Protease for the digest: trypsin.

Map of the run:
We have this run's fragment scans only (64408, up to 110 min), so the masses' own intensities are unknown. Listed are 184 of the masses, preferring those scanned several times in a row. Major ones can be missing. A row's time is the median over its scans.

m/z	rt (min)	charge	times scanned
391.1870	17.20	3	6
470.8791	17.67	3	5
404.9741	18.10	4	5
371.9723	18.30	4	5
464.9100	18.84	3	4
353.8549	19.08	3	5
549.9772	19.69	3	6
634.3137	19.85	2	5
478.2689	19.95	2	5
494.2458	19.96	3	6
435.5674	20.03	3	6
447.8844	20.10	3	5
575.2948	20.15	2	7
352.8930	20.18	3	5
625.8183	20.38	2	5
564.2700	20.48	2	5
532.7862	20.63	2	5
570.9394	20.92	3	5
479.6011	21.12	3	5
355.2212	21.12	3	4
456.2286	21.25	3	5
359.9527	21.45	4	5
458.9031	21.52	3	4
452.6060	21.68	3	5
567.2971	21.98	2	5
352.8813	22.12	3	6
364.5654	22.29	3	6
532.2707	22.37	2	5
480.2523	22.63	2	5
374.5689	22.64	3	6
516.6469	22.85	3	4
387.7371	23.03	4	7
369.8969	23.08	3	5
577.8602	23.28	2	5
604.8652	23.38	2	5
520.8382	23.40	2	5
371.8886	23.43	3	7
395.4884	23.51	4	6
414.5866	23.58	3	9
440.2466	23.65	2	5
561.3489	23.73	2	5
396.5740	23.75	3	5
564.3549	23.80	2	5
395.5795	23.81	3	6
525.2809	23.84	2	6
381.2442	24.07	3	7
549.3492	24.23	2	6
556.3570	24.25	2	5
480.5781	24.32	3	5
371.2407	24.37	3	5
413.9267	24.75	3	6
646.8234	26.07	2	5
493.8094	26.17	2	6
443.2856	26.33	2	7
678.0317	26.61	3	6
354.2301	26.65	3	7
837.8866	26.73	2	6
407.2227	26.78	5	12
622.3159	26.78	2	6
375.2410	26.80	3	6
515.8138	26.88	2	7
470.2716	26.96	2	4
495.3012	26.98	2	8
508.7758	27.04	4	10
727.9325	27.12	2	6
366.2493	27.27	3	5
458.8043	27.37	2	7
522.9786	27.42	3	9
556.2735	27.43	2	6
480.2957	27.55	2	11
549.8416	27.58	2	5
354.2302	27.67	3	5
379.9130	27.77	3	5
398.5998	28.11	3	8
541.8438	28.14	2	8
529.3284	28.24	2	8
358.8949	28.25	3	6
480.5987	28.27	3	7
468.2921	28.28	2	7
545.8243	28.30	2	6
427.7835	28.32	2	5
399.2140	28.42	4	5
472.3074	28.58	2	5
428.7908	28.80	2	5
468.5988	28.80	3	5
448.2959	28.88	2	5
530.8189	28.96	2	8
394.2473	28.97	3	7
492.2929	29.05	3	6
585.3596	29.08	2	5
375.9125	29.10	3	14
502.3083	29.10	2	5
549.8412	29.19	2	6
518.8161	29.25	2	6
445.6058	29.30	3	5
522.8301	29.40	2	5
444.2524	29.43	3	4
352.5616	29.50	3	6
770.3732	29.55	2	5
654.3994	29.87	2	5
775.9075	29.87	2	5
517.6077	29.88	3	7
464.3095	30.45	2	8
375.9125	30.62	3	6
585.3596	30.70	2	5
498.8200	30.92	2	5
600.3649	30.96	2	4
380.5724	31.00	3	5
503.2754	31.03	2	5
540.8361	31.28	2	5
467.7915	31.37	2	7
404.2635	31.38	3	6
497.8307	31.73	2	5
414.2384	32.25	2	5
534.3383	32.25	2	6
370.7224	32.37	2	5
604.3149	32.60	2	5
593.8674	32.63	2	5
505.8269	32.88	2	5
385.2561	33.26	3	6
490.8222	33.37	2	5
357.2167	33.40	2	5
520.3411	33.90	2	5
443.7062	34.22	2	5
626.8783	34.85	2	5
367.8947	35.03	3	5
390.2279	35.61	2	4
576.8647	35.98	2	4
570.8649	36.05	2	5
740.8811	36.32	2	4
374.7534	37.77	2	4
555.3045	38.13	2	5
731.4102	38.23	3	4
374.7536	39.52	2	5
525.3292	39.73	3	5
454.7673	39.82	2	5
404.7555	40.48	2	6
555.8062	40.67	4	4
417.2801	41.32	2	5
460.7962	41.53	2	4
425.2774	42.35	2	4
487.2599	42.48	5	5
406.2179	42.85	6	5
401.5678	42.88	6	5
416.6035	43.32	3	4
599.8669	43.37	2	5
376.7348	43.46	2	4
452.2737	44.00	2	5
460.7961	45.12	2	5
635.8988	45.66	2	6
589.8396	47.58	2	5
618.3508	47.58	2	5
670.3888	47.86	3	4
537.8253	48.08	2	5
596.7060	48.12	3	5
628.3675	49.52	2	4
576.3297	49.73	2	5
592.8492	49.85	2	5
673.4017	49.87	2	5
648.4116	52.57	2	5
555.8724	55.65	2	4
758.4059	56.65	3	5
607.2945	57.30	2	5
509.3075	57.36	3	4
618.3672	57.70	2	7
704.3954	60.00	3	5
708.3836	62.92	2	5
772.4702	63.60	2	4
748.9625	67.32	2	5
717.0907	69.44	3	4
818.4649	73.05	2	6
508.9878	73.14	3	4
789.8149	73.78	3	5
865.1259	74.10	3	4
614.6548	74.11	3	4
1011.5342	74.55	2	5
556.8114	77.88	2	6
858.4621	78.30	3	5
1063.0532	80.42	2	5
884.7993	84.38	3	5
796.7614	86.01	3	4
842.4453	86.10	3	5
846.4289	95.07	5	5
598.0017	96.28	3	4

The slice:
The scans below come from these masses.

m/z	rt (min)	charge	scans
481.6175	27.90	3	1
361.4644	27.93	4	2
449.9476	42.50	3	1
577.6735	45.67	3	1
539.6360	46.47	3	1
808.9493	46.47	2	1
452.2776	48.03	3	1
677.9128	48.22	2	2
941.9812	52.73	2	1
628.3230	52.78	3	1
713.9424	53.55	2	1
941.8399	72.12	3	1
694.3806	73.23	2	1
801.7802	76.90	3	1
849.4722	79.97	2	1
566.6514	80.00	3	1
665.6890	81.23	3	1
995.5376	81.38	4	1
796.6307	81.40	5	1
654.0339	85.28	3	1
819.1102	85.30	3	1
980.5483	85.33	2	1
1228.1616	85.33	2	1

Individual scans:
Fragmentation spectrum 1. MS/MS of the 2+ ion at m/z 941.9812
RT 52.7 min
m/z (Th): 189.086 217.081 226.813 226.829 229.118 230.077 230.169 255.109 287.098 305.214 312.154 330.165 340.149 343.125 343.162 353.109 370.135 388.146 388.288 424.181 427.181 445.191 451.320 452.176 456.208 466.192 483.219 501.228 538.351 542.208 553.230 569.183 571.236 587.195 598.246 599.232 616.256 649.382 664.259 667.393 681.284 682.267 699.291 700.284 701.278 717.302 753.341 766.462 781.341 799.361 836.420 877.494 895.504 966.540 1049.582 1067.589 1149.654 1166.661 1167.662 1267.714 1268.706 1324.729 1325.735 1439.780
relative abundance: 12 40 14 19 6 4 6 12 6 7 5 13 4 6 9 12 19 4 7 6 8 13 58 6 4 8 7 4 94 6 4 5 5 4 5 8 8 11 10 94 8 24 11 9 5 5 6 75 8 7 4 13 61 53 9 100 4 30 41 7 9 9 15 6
Annotation: 451.320 -> y1+, 538.351 -> y2+, 667.393 -> y3+, 766.462 -> y4+, 895.504 -> y5+, 966.540 -> y6+, 1067.589 -> y7+, 1166.661 -> y8+, 1267.714 -> y9+, 1324.729 -> y10+, 217.081 -> b2+, 330.165 -> b3+, 445.191 -> b4+, 616.256 -> b6+, 717.302 -> b7+, 649.382 -> y3-H2O+, 877.494 -> y5-H2O+, 1049.582 -> y7-H2O+, 312.154 -> b3-H2O+, 427.181 -> b4-H2O+, 542.208 -> b5-NH3+, 598.246 -> b6-H2O+, 599.232 -> b6-NH3+, 699.291 -> b7-H2O+, 700.284 -> b7-NH3+, 189.086 -> a2+, 229.118 -> int LD, 230.077 -> int DN, 287.098 -> int DNG, 343.162 -> int LDN, 388.146 -> int DNGT, 305.214 -> tag ion, 1167.662 -> y8+ isotope, 1268.706 -> y9+ isotope
Putative peptide: SELDNGTVTAEVESK[+304.2071]
Chance of being right: 0.99

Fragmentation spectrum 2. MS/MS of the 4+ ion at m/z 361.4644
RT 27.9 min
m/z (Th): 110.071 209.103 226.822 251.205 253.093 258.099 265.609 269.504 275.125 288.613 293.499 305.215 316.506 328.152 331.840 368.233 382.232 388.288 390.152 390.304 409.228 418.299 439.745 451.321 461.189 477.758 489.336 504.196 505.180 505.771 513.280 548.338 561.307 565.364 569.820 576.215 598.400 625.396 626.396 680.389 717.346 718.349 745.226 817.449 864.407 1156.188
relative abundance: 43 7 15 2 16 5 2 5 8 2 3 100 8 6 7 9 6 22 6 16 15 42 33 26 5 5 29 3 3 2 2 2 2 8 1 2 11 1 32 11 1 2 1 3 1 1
Annotation: 451.321 -> y1+, 565.364 -> y2+, 680.389 -> y3+, 817.449 -> y4+, 409.228 -> y4++, 477.758 -> y5++, 513.280 -> y6++, 418.299 -> b1+, 489.336 -> b2+, 626.396 -> b3+, 382.232 -> b4++, 439.745 -> b5++, 293.499 -> b5+++, 548.338 -> y2-NH3+, 390.304 -> a1+, 598.400 -> a3+, 209.103 -> int AH, 253.093 -> int HD, 275.125 -> int HH, 390.152 -> int HHD, 461.189 -> int AHHD, 504.196 -> int HHDN, 110.071 -> H immonium, 305.215 -> tag ion
Putative peptide: [+304.2071]-LAHHDNK[+304.2071]
Chance of being right: 0.99

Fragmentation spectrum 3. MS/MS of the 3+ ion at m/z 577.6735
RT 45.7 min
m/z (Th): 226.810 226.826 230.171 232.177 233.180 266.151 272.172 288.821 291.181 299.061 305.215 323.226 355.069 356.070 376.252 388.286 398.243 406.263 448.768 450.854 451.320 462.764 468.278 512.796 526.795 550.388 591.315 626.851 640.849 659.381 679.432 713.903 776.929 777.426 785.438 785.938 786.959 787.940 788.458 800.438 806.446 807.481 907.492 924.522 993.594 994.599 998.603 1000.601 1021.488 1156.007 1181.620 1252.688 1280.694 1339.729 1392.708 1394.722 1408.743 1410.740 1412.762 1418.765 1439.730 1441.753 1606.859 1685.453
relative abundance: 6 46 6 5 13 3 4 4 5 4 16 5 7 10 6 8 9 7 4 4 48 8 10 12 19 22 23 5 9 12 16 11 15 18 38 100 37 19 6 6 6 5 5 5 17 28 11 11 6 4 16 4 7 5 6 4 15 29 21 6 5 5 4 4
Annotation: 451.320 -> y1+, 550.388 -> y2+, 679.432 -> y3+, 807.481 -> y4+, 924.522 -> b6+, 462.764 -> b6++, 526.795 -> b7++, 1181.620 -> b8+, 591.315 -> b8++, 1280.694 -> b9+, 640.849 -> b9++, 1252.688 -> y9-H2O+, 626.851 -> y9-H2O++, 659.381 -> b4-NH3+, 806.446 -> b5-NH3+, 907.492 -> b6-NH3+, 305.215 -> tag ion
Putative peptide: [+304.2071]-RGSAFTQEVK[+304.2071]
Chance of being right: 0.90

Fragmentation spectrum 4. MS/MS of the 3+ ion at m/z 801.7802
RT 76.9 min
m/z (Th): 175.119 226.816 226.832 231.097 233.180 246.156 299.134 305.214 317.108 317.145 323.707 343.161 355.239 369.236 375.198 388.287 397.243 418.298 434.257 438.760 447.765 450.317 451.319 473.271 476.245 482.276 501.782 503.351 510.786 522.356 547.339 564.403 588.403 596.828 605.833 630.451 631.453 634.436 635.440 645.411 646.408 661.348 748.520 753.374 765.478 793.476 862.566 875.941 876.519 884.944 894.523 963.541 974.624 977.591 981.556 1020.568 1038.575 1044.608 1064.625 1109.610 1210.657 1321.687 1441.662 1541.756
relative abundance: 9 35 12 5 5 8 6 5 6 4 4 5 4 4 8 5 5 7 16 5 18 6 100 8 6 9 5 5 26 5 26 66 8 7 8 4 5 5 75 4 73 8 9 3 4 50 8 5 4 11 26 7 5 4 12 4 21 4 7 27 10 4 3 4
Annotation: 451.319 -> y1+, 564.403 -> y2+, 635.440 -> y3+, 748.520 -> y4+, 862.566 -> y5+, 977.591 -> y6+, 1064.625 -> y7+, 434.257 -> b1+, 547.339 -> b2+, 646.408 -> b3+, 793.476 -> b4+, 894.523 -> b5+, 981.556 -> b6+, 1038.575 -> b7+, 1109.610 -> b8+, 1210.657 -> b9+, 1541.756 -> b12+, 876.519 -> b5-H2O+, 963.541 -> b6-H2O+, 1020.568 -> b7-H2O+, 1321.687 -> b10-H2O+, 765.478 -> a4+, 231.097 -> int TE, 317.108 -> int SDN, 317.145 -> int TSGA, 343.161 -> int DNL, 305.214 -> tag ion
Putative peptide: [+304.2071]-EIVFTSGATESDNLAIK[+304.2071]
Chance of being right: 0.99

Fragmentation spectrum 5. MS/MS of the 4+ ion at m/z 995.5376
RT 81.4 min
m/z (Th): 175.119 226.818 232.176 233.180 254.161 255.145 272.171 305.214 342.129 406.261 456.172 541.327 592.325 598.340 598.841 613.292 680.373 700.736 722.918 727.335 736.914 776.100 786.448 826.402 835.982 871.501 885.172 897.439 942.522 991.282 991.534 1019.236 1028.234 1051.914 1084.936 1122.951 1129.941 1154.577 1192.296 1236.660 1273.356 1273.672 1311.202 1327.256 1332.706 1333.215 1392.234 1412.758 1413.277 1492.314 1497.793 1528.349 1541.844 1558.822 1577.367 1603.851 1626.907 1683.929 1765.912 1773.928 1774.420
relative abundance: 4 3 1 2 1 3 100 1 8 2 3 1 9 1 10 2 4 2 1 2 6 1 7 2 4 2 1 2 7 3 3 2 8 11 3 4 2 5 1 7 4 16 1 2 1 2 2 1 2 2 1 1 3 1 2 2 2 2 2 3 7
Annotation: 175.119 -> y1+, 272.171 -> y2+, 613.292 -> y5+, 727.335 -> y6+, 826.402 -> y7+, 897.439 -> y8+, 1154.577 -> y11+, 1392.234 -> y26++, 1129.941 -> y29+++, 406.261 -> b1+, 592.325 -> b3+, 541.327 -> b5++, 598.841 -> b6++, 680.373 -> b7++, 736.914 -> b8++, 786.448 -> b9++, 835.982 -> b10++, 871.501 -> b11++, 700.736 -> b14+++, 776.100 -> b16+++, 1327.256 -> b19++, 885.172 -> b19+++, 1413.277 -> b21++, 942.522 -> b21+++, 1492.314 -> b23++, 1541.844 -> b24++, 1028.234 -> b24+++, 1577.367 -> b25++, 1051.914 -> b25+++, 1626.907 -> b26++, 1084.936 -> b26+++, 1683.929 -> b27++, 1122.951 -> b27+++, 1236.660 -> b30+++, 254.161 -> y2-H2O+, 255.145 -> y2-NH3+, 991.282 -> prec-NH3++++, 342.129 -> int PED, 456.172 -> int NPED, 305.214 -> tag ion, 991.534 -> prec-NH3++++ isotope
Putative peptide: [+304.2071]-TADGK[+304.2071]DYLVVATTRPETLLGDTGVAVNPEDPR
Chance of being right: 0.99

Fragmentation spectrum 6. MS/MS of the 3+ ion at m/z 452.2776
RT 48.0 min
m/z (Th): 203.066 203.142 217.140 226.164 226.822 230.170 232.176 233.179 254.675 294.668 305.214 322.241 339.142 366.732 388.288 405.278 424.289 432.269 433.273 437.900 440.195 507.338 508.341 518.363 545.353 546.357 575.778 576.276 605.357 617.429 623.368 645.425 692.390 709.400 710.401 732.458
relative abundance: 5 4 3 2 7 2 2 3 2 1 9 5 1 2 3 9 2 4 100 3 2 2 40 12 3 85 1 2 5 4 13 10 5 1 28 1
Annotation: 226.164 -> y1++, 508.341 -> y2+, 254.675 -> y2++, 623.368 -> y3+, 710.401 -> y4+, 433.273 -> b1+, 546.357 -> b2+, 645.425 -> b3+, 732.458 -> b4+, 605.357 -> y3-H2O+, 692.390 -> y4-H2O+, 405.278 -> a1+, 518.363 -> a2+, 617.429 -> a3+, 203.066 -> int SD, 305.214 -> tag ion
Putative peptide: [+304.2071]-QLVSDGK[+304.2071]
Chance of being right: 0.99

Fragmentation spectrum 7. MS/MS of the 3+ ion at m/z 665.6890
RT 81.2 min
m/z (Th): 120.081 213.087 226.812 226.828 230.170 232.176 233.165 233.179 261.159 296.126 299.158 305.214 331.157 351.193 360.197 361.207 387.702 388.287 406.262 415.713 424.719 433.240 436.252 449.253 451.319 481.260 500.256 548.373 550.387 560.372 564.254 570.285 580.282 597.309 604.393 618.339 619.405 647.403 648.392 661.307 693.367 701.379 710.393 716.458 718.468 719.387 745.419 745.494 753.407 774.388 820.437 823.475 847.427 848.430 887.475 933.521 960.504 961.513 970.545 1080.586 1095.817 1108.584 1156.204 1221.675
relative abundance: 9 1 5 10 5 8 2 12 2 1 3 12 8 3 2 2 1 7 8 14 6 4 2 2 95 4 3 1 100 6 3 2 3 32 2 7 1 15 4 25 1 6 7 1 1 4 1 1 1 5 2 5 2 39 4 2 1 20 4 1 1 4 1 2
Annotation: 360.197 -> y3+, 564.254 -> y5+, 661.307 -> y6+, 331.157 -> y6++, 774.388 -> y7+, 387.702 -> y7++, 887.475 -> y8+, 406.262 -> b1+, 618.339 -> b3+, 719.387 -> b4+, 848.430 -> b5+, 961.513 -> b6+, 1108.584 -> b7+, 1221.675 -> b8+, 500.256 -> y5-CH4SO+, 597.309 -> y6-CH4SO+, 299.158 -> y6-CH4SO++, 710.393 -> y7-CH4SO+, 823.475 -> y8-CH4SO+, 970.545 -> y9-CH4SO+, 701.379 -> b4-H2O+, 820.437 -> a5+, 933.521 -> a6+, 1080.586 -> a7+, 120.081 -> F immonium, 305.214 -> tag ion
Putative peptide: [+304.2071]-TPDTELFLLPGM[+15.9949]ANR
Chance of being right: 0.99

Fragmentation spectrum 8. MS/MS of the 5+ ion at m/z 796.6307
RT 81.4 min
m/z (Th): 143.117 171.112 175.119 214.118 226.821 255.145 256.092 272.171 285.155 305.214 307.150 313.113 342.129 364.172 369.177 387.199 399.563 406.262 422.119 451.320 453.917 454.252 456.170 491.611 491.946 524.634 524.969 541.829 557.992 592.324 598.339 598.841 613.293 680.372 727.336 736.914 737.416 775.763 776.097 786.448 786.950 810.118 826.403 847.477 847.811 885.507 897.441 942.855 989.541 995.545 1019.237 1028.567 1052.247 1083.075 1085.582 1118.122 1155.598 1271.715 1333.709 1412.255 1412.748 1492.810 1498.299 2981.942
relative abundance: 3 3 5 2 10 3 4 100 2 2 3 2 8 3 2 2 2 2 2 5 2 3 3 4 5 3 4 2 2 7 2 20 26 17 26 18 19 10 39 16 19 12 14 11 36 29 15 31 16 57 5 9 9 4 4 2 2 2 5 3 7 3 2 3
Same neutral mass as scan 5, in a different charge state and at about the same time. Recurring here: scan 5's b9++, b16+++, y1+, y2+, y5+, y6+, y7+ and y8+.
Annotation: 175.119 -> y1+, 272.171 -> y2+, 387.199 -> y3+, 613.293 -> y5+, 307.150 -> y5++, 727.336 -> y6+, 364.172 -> y6++, 826.403 -> y7+, 897.441 -> y8+, 406.262 -> b1+, 592.324 -> b3+, 598.841 -> b6++, 680.372 -> b7++, 736.914 -> b8++, 786.448 -> b9++, 776.097 -> b16+++, 847.477 -> b18+++, 255.145 -> y2-NH3+, 143.117 -> int VA-CO, 171.112 -> int VA, 214.118 -> int VN, 285.155 -> int AVN, 342.129 -> int PED, 456.170 -> int NPED, 305.214 -> tag ion, 737.416 -> b8++ isotope, 786.950 -> b9++ isotope
Putative peptide: [+304.2071]-TADGK[+304.2071]DYLVVATTRPETLLGDTGVAVNPEDPR
Chance of being right: 0.90

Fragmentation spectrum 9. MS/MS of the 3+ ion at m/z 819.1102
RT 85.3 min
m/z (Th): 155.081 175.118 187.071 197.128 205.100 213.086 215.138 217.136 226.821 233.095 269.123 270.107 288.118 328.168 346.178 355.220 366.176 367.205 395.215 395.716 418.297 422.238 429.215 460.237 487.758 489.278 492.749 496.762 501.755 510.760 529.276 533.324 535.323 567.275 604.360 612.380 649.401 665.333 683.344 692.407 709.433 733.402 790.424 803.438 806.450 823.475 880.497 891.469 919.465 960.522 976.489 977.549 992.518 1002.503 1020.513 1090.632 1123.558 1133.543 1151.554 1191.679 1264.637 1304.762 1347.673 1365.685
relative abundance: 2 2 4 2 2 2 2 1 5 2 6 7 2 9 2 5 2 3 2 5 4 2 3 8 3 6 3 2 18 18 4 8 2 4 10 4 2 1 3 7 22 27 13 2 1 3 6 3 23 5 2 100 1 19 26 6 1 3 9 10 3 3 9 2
Annotation: 175.118 -> y1+, 612.380 -> y5+, 709.433 -> y6+, 355.220 -> y6++, 823.475 -> y7+, 880.497 -> y8+, 977.549 -> y9+, 489.278 -> y9++, 1090.632 -> y10+, 1191.679 -> y11+, 1304.762 -> y12+, 418.297 -> b1+, 533.324 -> b2+, 604.360 -> b3+, 733.402 -> b4+, 790.424 -> b5+, 919.465 -> b6+, 1020.513 -> b7+, 1151.554 -> b8+, 1264.637 -> b9+, 1365.685 -> b10+, 692.407 -> y6-NH3+, 806.450 -> y7-NH3+, 960.522 -> y9-NH3+, 1002.503 -> b7-H2O+, 1133.543 -> b8-H2O+, 1347.673 -> b10-H2O+, 891.469 -> a6+, 992.518 -> a7+, 1123.558 -> a8+, 155.081 -> int PG, 187.071 -> int DA, 197.128 -> int LT-H2O, 205.100 -> int TM-CO, 215.138 -> int LT, 233.095 -> int TM, 269.123 -> int PGN, 270.107 -> int GET-H2O, 288.118 -> int GET, 328.168 -> int TML-H2O, 346.178 -> int TML, 366.176 -> int PGNP, 422.238 -> int PPNL, 535.323 -> int PPNLL
Putative peptide: [+304.2071]-LDAEGETMLTIPGNPPNLLR
Chance of being right: 0.99

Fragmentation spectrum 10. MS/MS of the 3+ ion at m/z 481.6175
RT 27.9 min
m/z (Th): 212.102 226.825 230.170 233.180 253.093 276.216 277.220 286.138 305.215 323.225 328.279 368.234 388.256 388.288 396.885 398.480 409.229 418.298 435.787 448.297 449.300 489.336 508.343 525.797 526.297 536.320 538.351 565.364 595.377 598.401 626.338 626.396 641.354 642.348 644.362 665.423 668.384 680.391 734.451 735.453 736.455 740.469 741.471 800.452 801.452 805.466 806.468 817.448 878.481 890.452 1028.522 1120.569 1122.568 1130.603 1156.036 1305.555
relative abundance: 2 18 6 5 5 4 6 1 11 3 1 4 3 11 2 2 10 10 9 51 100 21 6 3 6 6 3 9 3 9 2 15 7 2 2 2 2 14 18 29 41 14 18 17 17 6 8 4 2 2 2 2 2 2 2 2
The same neutral mass as scan 2, in a different charge state and at about the same time. Shared peaks include scan 2's b1+, b2+, b3+, y2+, y3+, y4+ and y4++.
Annotation: 565.364 -> y2+, 680.391 -> y3+, 817.448 -> y4+, 409.229 -> y4++, 418.298 -> b1+, 489.336 -> b2+, 626.396 -> b3+, 878.481 -> b5+, 598.401 -> a3+, 305.215 -> tag ion
Putative peptide: [+304.2071]-LAHHDNK[+304.2071]
Chance of being right: 0.95

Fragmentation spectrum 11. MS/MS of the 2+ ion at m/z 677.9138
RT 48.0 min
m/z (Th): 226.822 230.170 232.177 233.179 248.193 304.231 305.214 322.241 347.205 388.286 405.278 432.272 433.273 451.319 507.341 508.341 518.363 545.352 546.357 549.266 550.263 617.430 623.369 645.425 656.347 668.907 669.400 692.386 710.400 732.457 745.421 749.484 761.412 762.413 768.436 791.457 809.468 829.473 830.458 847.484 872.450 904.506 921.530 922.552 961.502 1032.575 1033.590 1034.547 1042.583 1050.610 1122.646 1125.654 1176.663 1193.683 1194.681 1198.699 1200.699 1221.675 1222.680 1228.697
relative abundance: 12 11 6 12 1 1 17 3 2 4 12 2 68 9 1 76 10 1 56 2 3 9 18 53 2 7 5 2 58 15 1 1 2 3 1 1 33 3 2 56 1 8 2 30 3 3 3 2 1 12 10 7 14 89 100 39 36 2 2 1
Same neutral mass as scan 6, at another charge and at about the same time. Recurring here: that scan's b1+, b2+, b3+, b4+, y2+, y3+ and y4+.
Annotation: 451.319 -> y1+, 508.341 -> y2+, 623.369 -> y3+, 710.400 -> y4+, 809.468 -> y5+, 922.552 -> y6+, 433.273 -> b1+, 546.357 -> b2+, 645.425 -> b3+, 732.457 -> b4+, 847.484 -> b5+, 904.506 -> b6+, 692.386 -> y4-H2O+, 791.457 -> y5-H2O+, 829.473 -> b5-H2O+, 830.458 -> b5-NH3+, 405.278 -> a1+, 518.363 -> a2+, 617.430 -> a3+, 668.907 -> prec-H2O++, 669.400 -> prec-NH3++, 305.214 -> tag ion
Putative peptide: [+304.2071]-QLVSDGK[+304.2071]
Chance of being right: 0.99

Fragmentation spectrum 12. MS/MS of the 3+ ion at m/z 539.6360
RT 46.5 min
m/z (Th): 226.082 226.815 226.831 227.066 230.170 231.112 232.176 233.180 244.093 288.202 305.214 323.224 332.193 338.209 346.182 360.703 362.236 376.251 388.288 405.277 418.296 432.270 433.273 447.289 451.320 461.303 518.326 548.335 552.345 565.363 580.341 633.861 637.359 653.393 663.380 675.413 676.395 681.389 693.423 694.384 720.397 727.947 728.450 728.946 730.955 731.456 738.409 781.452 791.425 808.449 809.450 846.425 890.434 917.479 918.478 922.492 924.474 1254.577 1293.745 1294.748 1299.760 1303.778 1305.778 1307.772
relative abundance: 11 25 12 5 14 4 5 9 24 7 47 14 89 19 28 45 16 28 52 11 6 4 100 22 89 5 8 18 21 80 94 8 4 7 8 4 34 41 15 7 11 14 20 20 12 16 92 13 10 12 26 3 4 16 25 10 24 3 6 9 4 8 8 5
Annotation: 451.320 -> y1+, 565.363 -> y2+, 693.423 -> y3+, 808.449 -> y4+, 362.236 -> b1+, 433.273 -> b2+, 580.341 -> b3+, 681.389 -> b4+, 738.409 -> b5+, 809.450 -> b6+, 924.474 -> b7+, 548.335 -> y2-NH3+, 675.413 -> y3-H2O+, 676.395 -> y3-NH3+, 663.380 -> b4-H2O+, 720.397 -> b5-H2O+, 405.277 -> a2+, 552.345 -> a3+, 653.393 -> a4+, 781.452 -> a6+, 244.093 -> int DQ, 305.214 -> tag ion
Putative peptide: [+304.2071]-GAFTGADQNK[+304.2071]
Chance of being right: 0.99

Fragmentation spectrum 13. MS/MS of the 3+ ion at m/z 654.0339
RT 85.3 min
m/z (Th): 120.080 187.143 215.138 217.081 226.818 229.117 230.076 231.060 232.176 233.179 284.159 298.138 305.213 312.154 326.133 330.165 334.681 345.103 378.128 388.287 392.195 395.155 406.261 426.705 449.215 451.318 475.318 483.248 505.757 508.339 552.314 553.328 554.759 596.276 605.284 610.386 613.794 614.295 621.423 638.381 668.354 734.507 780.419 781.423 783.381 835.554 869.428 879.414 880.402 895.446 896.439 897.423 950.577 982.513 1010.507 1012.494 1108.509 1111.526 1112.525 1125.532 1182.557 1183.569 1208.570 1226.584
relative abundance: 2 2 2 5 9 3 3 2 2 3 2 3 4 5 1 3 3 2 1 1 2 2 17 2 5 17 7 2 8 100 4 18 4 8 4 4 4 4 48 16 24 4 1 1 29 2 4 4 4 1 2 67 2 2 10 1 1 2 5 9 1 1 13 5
Annotation: 451.318 -> y1+, 508.339 -> y2+, 621.423 -> y3+, 734.507 -> y4+, 835.554 -> y5+, 950.577 -> y6+, 406.261 -> b1+, 553.328 -> b2+, 668.354 -> b3+, 783.381 -> b4+, 897.423 -> b5+, 1010.507 -> b6+, 1125.532 -> b7+, 1226.584 -> b8+, 879.414 -> b5-H2O+, 880.402 -> b5-NH3+, 1108.509 -> b7-NH3+, 1208.570 -> b8-H2O+, 869.428 -> a5+, 982.513 -> a6+, 187.143 -> int TL-CO, 215.138 -> int TL, 217.081 -> int DT, 229.117 -> int LD, 230.076 -> int DN, 231.060 -> int DD, 312.154 -> int LDT-H2O, 330.165 -> int LDT, 345.103 -> int DDN, 378.128 -> int FDD, 120.080 -> F immonium, 305.213 -> tag ion
Putative peptide: [+304.2071]-TFDDNLDTLLGK[+304.2071]
Chance of being right: 0.99
Likely interfering peptide: [+304.2071]-LGYPITDDLDIYTR (3+), giving 475.318 -> b2+, 552.314 -> y4+, 638.381 -> b3+, 780.419 -> y6+, 895.446 -> y7+, 1111.526 -> y9+

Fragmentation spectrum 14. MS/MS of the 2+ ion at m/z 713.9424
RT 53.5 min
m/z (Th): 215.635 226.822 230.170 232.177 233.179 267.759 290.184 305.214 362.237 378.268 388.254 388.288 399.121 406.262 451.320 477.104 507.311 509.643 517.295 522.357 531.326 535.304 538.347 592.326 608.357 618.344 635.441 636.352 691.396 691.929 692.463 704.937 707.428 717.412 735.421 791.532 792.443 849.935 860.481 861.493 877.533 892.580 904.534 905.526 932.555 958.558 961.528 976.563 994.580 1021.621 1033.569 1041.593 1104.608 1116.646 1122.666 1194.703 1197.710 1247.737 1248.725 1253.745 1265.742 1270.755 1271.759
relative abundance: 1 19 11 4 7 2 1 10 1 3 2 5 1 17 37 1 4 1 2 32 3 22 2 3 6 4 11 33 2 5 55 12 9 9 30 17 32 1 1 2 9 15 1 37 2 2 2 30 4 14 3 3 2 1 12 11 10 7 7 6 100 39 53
Annotation: 451.320 -> y1+, 522.357 -> y2+, 635.441 -> y3+, 692.463 -> y4+, 791.532 -> y5+, 892.580 -> y6+, 1021.621 -> y7+, 406.262 -> b1+, 535.304 -> b2+, 636.352 -> b3+, 735.421 -> b4+, 792.443 -> b5+, 905.526 -> b6+, 976.563 -> b7+, 517.295 -> b2-H2O+, 618.344 -> b3-H2O+, 717.412 -> b4-H2O+, 958.558 -> b7-H2O+, 378.268 -> a1+, 507.311 -> a2+, 608.357 -> a3+, 707.428 -> a4+, 877.533 -> a6+, 704.937 -> prec-H2O++, 305.214 -> tag ion
Putative peptide: [+304.2071]-TETVGLAK[+304.2071]
Chance of being right: 0.99

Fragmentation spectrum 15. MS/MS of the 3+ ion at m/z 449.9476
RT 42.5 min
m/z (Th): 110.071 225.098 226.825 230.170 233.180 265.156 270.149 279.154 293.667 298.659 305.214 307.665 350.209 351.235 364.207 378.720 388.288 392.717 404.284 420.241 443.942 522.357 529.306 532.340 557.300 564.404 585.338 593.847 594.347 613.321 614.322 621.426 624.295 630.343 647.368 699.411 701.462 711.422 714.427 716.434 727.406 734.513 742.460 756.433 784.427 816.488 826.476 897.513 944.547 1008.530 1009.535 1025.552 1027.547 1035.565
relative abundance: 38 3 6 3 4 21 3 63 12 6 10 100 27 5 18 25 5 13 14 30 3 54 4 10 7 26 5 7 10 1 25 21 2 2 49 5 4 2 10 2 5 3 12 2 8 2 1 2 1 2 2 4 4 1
Annotation: 522.357 -> y2+, 621.426 -> y3+, 734.513 -> y4+, 420.241 -> b1+, 557.300 -> b2+, 279.154 -> b2++, 614.322 -> b3+, 307.665 -> b3++, 727.406 -> b4+, 364.207 -> b4++, 826.476 -> b5+, 897.513 -> b6+, 270.149 -> b2-H2O++, 298.659 -> b3-H2O++, 529.306 -> a2+, 699.411 -> a4+, 443.942 -> prec-H2O+++, 110.071 -> H immonium, 305.214 -> tag ion
Putative peptide: [+304.2071]-DHGLVAK[+304.2071]
Chance of being right: 0.99

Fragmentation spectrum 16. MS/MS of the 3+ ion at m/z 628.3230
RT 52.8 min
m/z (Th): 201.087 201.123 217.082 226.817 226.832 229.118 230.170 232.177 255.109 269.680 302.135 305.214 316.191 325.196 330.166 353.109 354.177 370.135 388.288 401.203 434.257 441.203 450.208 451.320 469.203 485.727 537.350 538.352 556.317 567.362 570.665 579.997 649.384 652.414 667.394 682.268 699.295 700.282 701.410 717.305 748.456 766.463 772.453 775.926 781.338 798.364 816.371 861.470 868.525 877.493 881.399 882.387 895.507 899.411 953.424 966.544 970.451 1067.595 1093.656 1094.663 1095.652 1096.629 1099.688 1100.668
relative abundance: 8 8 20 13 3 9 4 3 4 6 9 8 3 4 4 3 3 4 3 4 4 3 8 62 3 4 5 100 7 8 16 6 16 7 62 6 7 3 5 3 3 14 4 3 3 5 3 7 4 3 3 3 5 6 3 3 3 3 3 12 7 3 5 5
The same neutral mass as scan 1, in a different charge state and at about the same time. Shared peaks include that scan's b7+, y1+, y2+, y3+, y4+, y5+, y6+ and y7+.
Annotation: 451.320 -> y1+, 538.352 -> y2+, 269.680 -> y2++, 667.394 -> y3+, 766.463 -> y4+, 895.507 -> y5+, 966.544 -> y6+, 1067.595 -> y7+, 217.082 -> b2+, 330.166 -> b3+, 717.305 -> b7+, 816.371 -> b8+, 649.384 -> y3-H2O+, 325.196 -> y3-H2O++, 748.456 -> y4-H2O+, 877.493 -> y5-H2O+, 699.295 -> b7-H2O+, 700.282 -> b7-NH3+, 798.364 -> b8-H2O+, 899.411 -> b9-H2O+, 970.451 -> b10-H2O+, 201.087 -> int AE, 201.123 -> int TV, 229.118 -> int LD, 302.135 -> int TAE, 401.203 -> int VTAE, 305.214 -> tag ion
Putative peptide: SELDNGTVTAEVESK[+304.2071]
Chance of being right: 0.99

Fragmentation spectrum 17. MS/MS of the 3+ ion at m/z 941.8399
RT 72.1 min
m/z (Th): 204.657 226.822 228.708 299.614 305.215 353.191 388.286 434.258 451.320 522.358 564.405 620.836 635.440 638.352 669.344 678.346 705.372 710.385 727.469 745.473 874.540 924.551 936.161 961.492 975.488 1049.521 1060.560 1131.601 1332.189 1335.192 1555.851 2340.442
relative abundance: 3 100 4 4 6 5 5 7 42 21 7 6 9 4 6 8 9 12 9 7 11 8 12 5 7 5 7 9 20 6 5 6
Annotation: 451.320 -> y1+, 564.405 -> y2+, 727.469 -> y3+, 874.540 -> y4+, 1555.851 -> y11+, 434.258 -> b1+, 705.372 -> b4+, 961.492 -> b6+, 1060.560 -> b7+, 1131.601 -> b8+, 678.346 -> b10++, 975.488 -> b16++, 669.344 -> b10-H2O++, 936.161 -> prec-NH3+++, 305.215 -> tag ion
Putative peptide: [+304.2071]-EEAAQQVAHSLTGEGHFYIK[+304.2071]
Chance of being right: 0.90

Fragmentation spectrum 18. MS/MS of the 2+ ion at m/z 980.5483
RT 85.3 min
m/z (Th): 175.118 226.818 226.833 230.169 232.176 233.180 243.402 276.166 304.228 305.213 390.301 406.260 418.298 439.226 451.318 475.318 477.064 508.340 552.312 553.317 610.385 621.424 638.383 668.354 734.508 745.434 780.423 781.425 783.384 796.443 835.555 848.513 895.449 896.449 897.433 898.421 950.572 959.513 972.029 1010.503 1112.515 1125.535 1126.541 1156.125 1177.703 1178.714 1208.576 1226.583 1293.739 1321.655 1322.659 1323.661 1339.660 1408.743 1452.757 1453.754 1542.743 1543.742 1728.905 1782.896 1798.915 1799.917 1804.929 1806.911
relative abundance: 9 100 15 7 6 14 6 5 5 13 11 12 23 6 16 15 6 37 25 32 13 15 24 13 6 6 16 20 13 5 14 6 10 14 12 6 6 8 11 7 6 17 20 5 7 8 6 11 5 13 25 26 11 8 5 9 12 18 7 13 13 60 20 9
Same neutral mass as scan 13, at another charge and at about the same time. Shared peaks include that scan's b7+, b8+, y1+, y2+, y3+, y4+, y5+ and y6+.
Annotation: 451.318 -> y1+, 508.340 -> y2+, 621.424 -> y3+, 734.508 -> y4+, 835.555 -> y5+, 950.572 -> y6+, 1177.703 -> y8+, 406.260 -> b1+, 668.354 -> b3+, 783.384 -> b4+, 897.433 -> b5+, 1010.503 -> b6+, 1125.535 -> b7+, 1226.583 -> b8+, 1339.660 -> b9+, 1452.757 -> b10+, 1208.576 -> b8-H2O+, 1321.655 -> b9-H2O+, 1322.659 -> b9-NH3+, 972.029 -> prec-NH3++, 305.213 -> tag ion, 1126.541 -> b7+ isotope, 1178.714 -> y8+ isotope, 1323.661 -> b9-NH3+ isotope
Putative peptide: [+304.2071]-TFDDNLDTLLGK[+304.2071]
Chance of being right: 0.99
Likely interfering peptide: [+304.2071]-LGYPITDDLDIYTR (2+), giving 175.118 -> y1+, 276.166 -> y2+, 439.226 -> y3+, 475.318 -> b2+, 552.312 -> y4+, 638.383 -> b3+, 780.423 -> y6+, 848.513 -> b5+, 895.449 -> y7+

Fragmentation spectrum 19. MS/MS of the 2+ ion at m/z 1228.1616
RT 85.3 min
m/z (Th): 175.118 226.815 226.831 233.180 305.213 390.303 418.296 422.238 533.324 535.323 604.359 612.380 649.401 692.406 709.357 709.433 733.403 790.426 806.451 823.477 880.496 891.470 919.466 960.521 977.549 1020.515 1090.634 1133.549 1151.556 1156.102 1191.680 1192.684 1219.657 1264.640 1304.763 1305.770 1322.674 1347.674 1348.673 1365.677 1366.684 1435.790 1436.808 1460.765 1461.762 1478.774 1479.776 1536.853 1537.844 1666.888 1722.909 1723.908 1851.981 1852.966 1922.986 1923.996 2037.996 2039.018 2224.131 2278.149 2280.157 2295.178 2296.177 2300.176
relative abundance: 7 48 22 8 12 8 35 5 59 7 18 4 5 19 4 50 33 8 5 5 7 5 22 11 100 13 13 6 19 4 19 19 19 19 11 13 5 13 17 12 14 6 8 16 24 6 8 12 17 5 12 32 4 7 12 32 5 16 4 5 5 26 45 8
The same neutral mass as scan 9, at another charge and at about the same time. Shared peaks include scan 9's y5+, y6+, y7+, y8+, y9+, y10+, y11+ and y12+.
Annotation: 175.118 -> y1+, 612.380 -> y5+, 709.433 -> y6+, 823.477 -> y7+, 880.496 -> y8+, 977.549 -> y9+, 1090.634 -> y10+, 1191.680 -> y11+, 1304.763 -> y12+, 1435.790 -> y13+, 1536.853 -> y14+, 1722.909 -> y16+, 1922.986 -> y18+, 418.296 -> b1+, 533.324 -> b2+, 604.359 -> b3+, 733.403 -> b4+, 790.426 -> b5+, 919.466 -> b6+, 1020.515 -> b7+, 1151.556 -> b8+, 1264.640 -> b9+, 1365.677 -> b10+, 1478.774 -> b11+, 692.406 -> y6-NH3+, 806.451 -> y7-NH3+, 960.521 -> y9-NH3+, 1133.549 -> b8-H2O+, 1347.674 -> b10-H2O+, 1460.765 -> b11-H2O+, 390.303 -> a1+, 891.470 -> a6+, 1219.657 -> prec-NH3++, 422.238 -> int PPNL, 535.323 -> int PPNLL, 305.213 -> tag ion, 1192.684 -> y11+ isotope, 1305.770 -> y12+ isotope, 1348.673 -> b10-H2O+ isotope, 1366.684 -> b10+ isotope, 1461.762 -> b11-H2O+ isotope, 1479.776 -> b11+ isotope, 1537.844 -> y14+ isotope
Putative peptide: [+304.2071]-LDAEGETMLTIPGNPPNLLR
Chance of being right: 0.99

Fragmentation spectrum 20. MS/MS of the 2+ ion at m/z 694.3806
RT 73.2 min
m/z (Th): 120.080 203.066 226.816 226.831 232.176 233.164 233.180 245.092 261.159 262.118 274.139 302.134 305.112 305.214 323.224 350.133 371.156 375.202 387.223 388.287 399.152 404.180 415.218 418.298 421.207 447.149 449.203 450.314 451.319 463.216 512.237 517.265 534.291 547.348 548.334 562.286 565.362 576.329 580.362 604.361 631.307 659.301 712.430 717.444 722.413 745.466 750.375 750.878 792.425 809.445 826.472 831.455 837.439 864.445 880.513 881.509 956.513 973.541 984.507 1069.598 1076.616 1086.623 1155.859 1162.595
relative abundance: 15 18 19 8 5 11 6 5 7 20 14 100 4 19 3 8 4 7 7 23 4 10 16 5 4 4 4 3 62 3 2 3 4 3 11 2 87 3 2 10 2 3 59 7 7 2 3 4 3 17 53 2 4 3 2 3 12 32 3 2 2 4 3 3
Annotation: 451.319 -> y1+, 565.362 -> y2+, 712.430 -> y3+, 826.472 -> y4+, 973.541 -> y5+, 1086.623 -> y6+, 203.066 -> b2+, 302.134 -> b3+, 415.218 -> b4+, 562.286 -> b5+, 547.348 -> y2-H2O+, 548.334 -> y2-NH3+, 809.445 -> y4-NH3+, 956.513 -> y5-NH3+, 1069.598 -> y6-NH3+, 659.301 -> b6-NH3+, 274.139 -> a3+, 387.223 -> a4+, 534.291 -> a5+, 233.164 -> int LF-CO, 261.159 -> int LF, 262.118 -> int FN, 375.202 -> int LFN, 120.080 -> F immonium, 305.214 -> tag ion
Putative peptide: SDVLFNFNK[+304.2071]
Chance of being right: 0.99

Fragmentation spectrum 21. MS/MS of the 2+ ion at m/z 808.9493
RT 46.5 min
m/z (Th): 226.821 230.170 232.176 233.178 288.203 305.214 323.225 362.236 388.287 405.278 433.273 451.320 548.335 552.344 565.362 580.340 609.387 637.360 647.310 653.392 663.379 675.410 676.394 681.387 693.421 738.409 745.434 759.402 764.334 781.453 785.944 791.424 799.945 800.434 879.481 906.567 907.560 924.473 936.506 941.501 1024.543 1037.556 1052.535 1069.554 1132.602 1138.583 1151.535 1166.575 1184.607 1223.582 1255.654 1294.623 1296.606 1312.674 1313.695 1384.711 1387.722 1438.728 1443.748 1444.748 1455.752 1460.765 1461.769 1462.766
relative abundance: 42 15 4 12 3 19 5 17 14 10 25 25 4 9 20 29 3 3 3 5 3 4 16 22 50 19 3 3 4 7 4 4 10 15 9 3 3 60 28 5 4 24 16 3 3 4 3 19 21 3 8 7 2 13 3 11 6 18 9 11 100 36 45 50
Same neutral mass as scan 12, at another charge and at about the same time. The peaks in common include that scan's b2+, b3+, b4+, b5+, b7+, y1+, y2+ and y3+.
Annotation: 451.320 -> y1+, 565.362 -> y2+, 693.421 -> y3+, 879.481 -> y5+, 936.506 -> y6+, 1037.556 -> y7+, 1255.654 -> y9+, 362.236 -> b1+, 433.273 -> b2+, 580.340 -> b3+, 681.387 -> b4+, 738.409 -> b5+, 924.473 -> b7+, 1052.535 -> b8+, 1166.575 -> b9+, 548.335 -> y2-NH3+, 675.410 -> y3-H2O+, 676.394 -> y3-NH3+, 663.379 -> b4-H2O+, 405.278 -> a2+, 552.344 -> a3+, 653.392 -> a4+, 1024.543 -> a8+, 1138.583 -> a9+, 799.945 -> prec-H2O++, 800.434 -> prec-NH3++, 305.214 -> tag ion
Putative peptide: [+304.2071]-GAFTGADQNK[+304.2071]
Chance of being right: 0.99

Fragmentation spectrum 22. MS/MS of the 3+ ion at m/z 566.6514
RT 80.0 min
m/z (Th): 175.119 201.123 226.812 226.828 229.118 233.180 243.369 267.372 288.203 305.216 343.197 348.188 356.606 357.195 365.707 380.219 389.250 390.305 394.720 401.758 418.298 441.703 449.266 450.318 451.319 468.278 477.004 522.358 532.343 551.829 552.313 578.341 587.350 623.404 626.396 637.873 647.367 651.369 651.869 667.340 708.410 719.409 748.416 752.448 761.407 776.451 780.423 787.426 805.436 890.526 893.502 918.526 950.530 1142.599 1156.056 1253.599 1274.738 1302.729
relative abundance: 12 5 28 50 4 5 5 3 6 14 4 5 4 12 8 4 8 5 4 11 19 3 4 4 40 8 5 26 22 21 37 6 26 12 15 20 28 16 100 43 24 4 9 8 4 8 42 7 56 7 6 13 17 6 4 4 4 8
Annotation: 175.119 -> y1+, 288.203 -> y2+, 389.250 -> y3+, 552.313 -> y4+, 667.340 -> y5+, 780.423 -> y6+, 893.502 -> y7+, 950.530 -> y8+, 418.298 -> b1+, 532.343 -> b2+, 647.367 -> b3+, 748.416 -> b4+, 805.436 -> b5+, 918.526 -> b6+, 787.426 -> b5-H2O+, 390.305 -> a1+, 890.526 -> a6+, 305.216 -> tag ion
Putative peptide: [+304.2071]-LNDTGLLDYTIR
Chance of being right: 0.99

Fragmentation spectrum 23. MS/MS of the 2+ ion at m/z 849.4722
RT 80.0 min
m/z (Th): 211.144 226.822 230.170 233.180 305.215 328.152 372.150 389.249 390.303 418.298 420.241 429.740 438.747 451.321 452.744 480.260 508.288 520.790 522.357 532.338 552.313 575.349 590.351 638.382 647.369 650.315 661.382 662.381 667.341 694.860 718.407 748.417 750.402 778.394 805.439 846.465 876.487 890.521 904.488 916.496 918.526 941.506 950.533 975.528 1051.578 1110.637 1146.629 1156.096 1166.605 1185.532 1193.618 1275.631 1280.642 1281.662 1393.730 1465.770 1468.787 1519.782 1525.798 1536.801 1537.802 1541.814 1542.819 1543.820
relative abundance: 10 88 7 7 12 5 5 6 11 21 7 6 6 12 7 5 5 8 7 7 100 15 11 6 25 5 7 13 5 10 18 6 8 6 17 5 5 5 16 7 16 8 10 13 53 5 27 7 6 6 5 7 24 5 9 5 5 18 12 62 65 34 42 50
The same neutral mass as scan 22, in a different charge state and at about the same time. The peaks in common include scan 22's b3+, b4+, b5+, b6+, y3+, y4+, y5+ and y8+.
Annotation: 389.249 -> y3+, 552.313 -> y4+, 667.341 -> y5+, 950.533 -> y8+, 1051.578 -> y9+, 1166.605 -> y10+, 1280.642 -> y11+, 418.298 -> b1+, 532.338 -> b2+, 647.369 -> b3+, 748.417 -> b4+, 805.439 -> b5+, 918.526 -> b6+, 1146.629 -> b8+, 650.315 -> y5-NH3+, 876.487 -> y7-NH3+, 438.747 -> y7-NH3++, 1393.730 -> b10-NH3+, 390.303 -> a1+, 890.521 -> a6+, 305.215 -> tag ion
Putative peptide: [+304.2071]-LNDTGLLDYTIR
Chance of being right: 0.99

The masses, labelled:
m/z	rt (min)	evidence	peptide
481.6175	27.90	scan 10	[+304.2071]-LAHHDNK[+304.2071]
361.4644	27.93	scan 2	[+304.2071]-LAHHDNK[+304.2071]
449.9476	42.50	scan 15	[+304.2071]-DHGLVAK[+304.2071]
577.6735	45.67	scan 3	[+304.2071]-RGSAFTQEVK[+304.2071]
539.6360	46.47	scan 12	[+304.2071]-GAFTGADQNK[+304.2071]
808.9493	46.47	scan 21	[+304.2071]-GAFTGADQNK[+304.2071]
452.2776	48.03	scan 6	[+304.2071]-QLVSDGK[+304.2071]
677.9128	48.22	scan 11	[+304.2071]-QLVSDGK[+304.2071]
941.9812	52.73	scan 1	SELDNGTVTAEVESK[+304.2071]
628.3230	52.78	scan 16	SELDNGTVTAEVESK[+304.2071]
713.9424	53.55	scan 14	[+304.2071]-TETVGLAK[+304.2071]
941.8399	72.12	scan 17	[+304.2071]-EEAAQQVAHSLTGEGHFYIK[+304.2071]
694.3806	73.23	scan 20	SDVLFNFNK[+304.2071]
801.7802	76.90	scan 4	[+304.2071]-EIVFTSGATESDNLAIK[+304.2071]
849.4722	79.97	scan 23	[+304.2071]-LNDTGLLDYTIR
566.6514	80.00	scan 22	[+304.2071]-LNDTGLLDYTIR
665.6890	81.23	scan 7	[+304.2071]-TPDTELFLLPGM[+15.9949]ANR
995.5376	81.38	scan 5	[+304.2071]-TADGK[+304.2071]DYLVVATTRPETLLGDTGVAVNPEDPR
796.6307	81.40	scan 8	[+304.2071]-TADGK[+304.2071]DYLVVATTRPETLLGDTGVAVNPEDPR
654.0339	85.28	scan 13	[+304.2071]-TFDDNLDTLLGK[+304.2071]
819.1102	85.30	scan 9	[+304.2071]-LDAEGETMLTIPGNPPNLLR
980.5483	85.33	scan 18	[+304.2071]-TFDDNLDTLLGK[+304.2071]
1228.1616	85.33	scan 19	[+304.2071]-LDAEGETMLTIPGNPPNLLR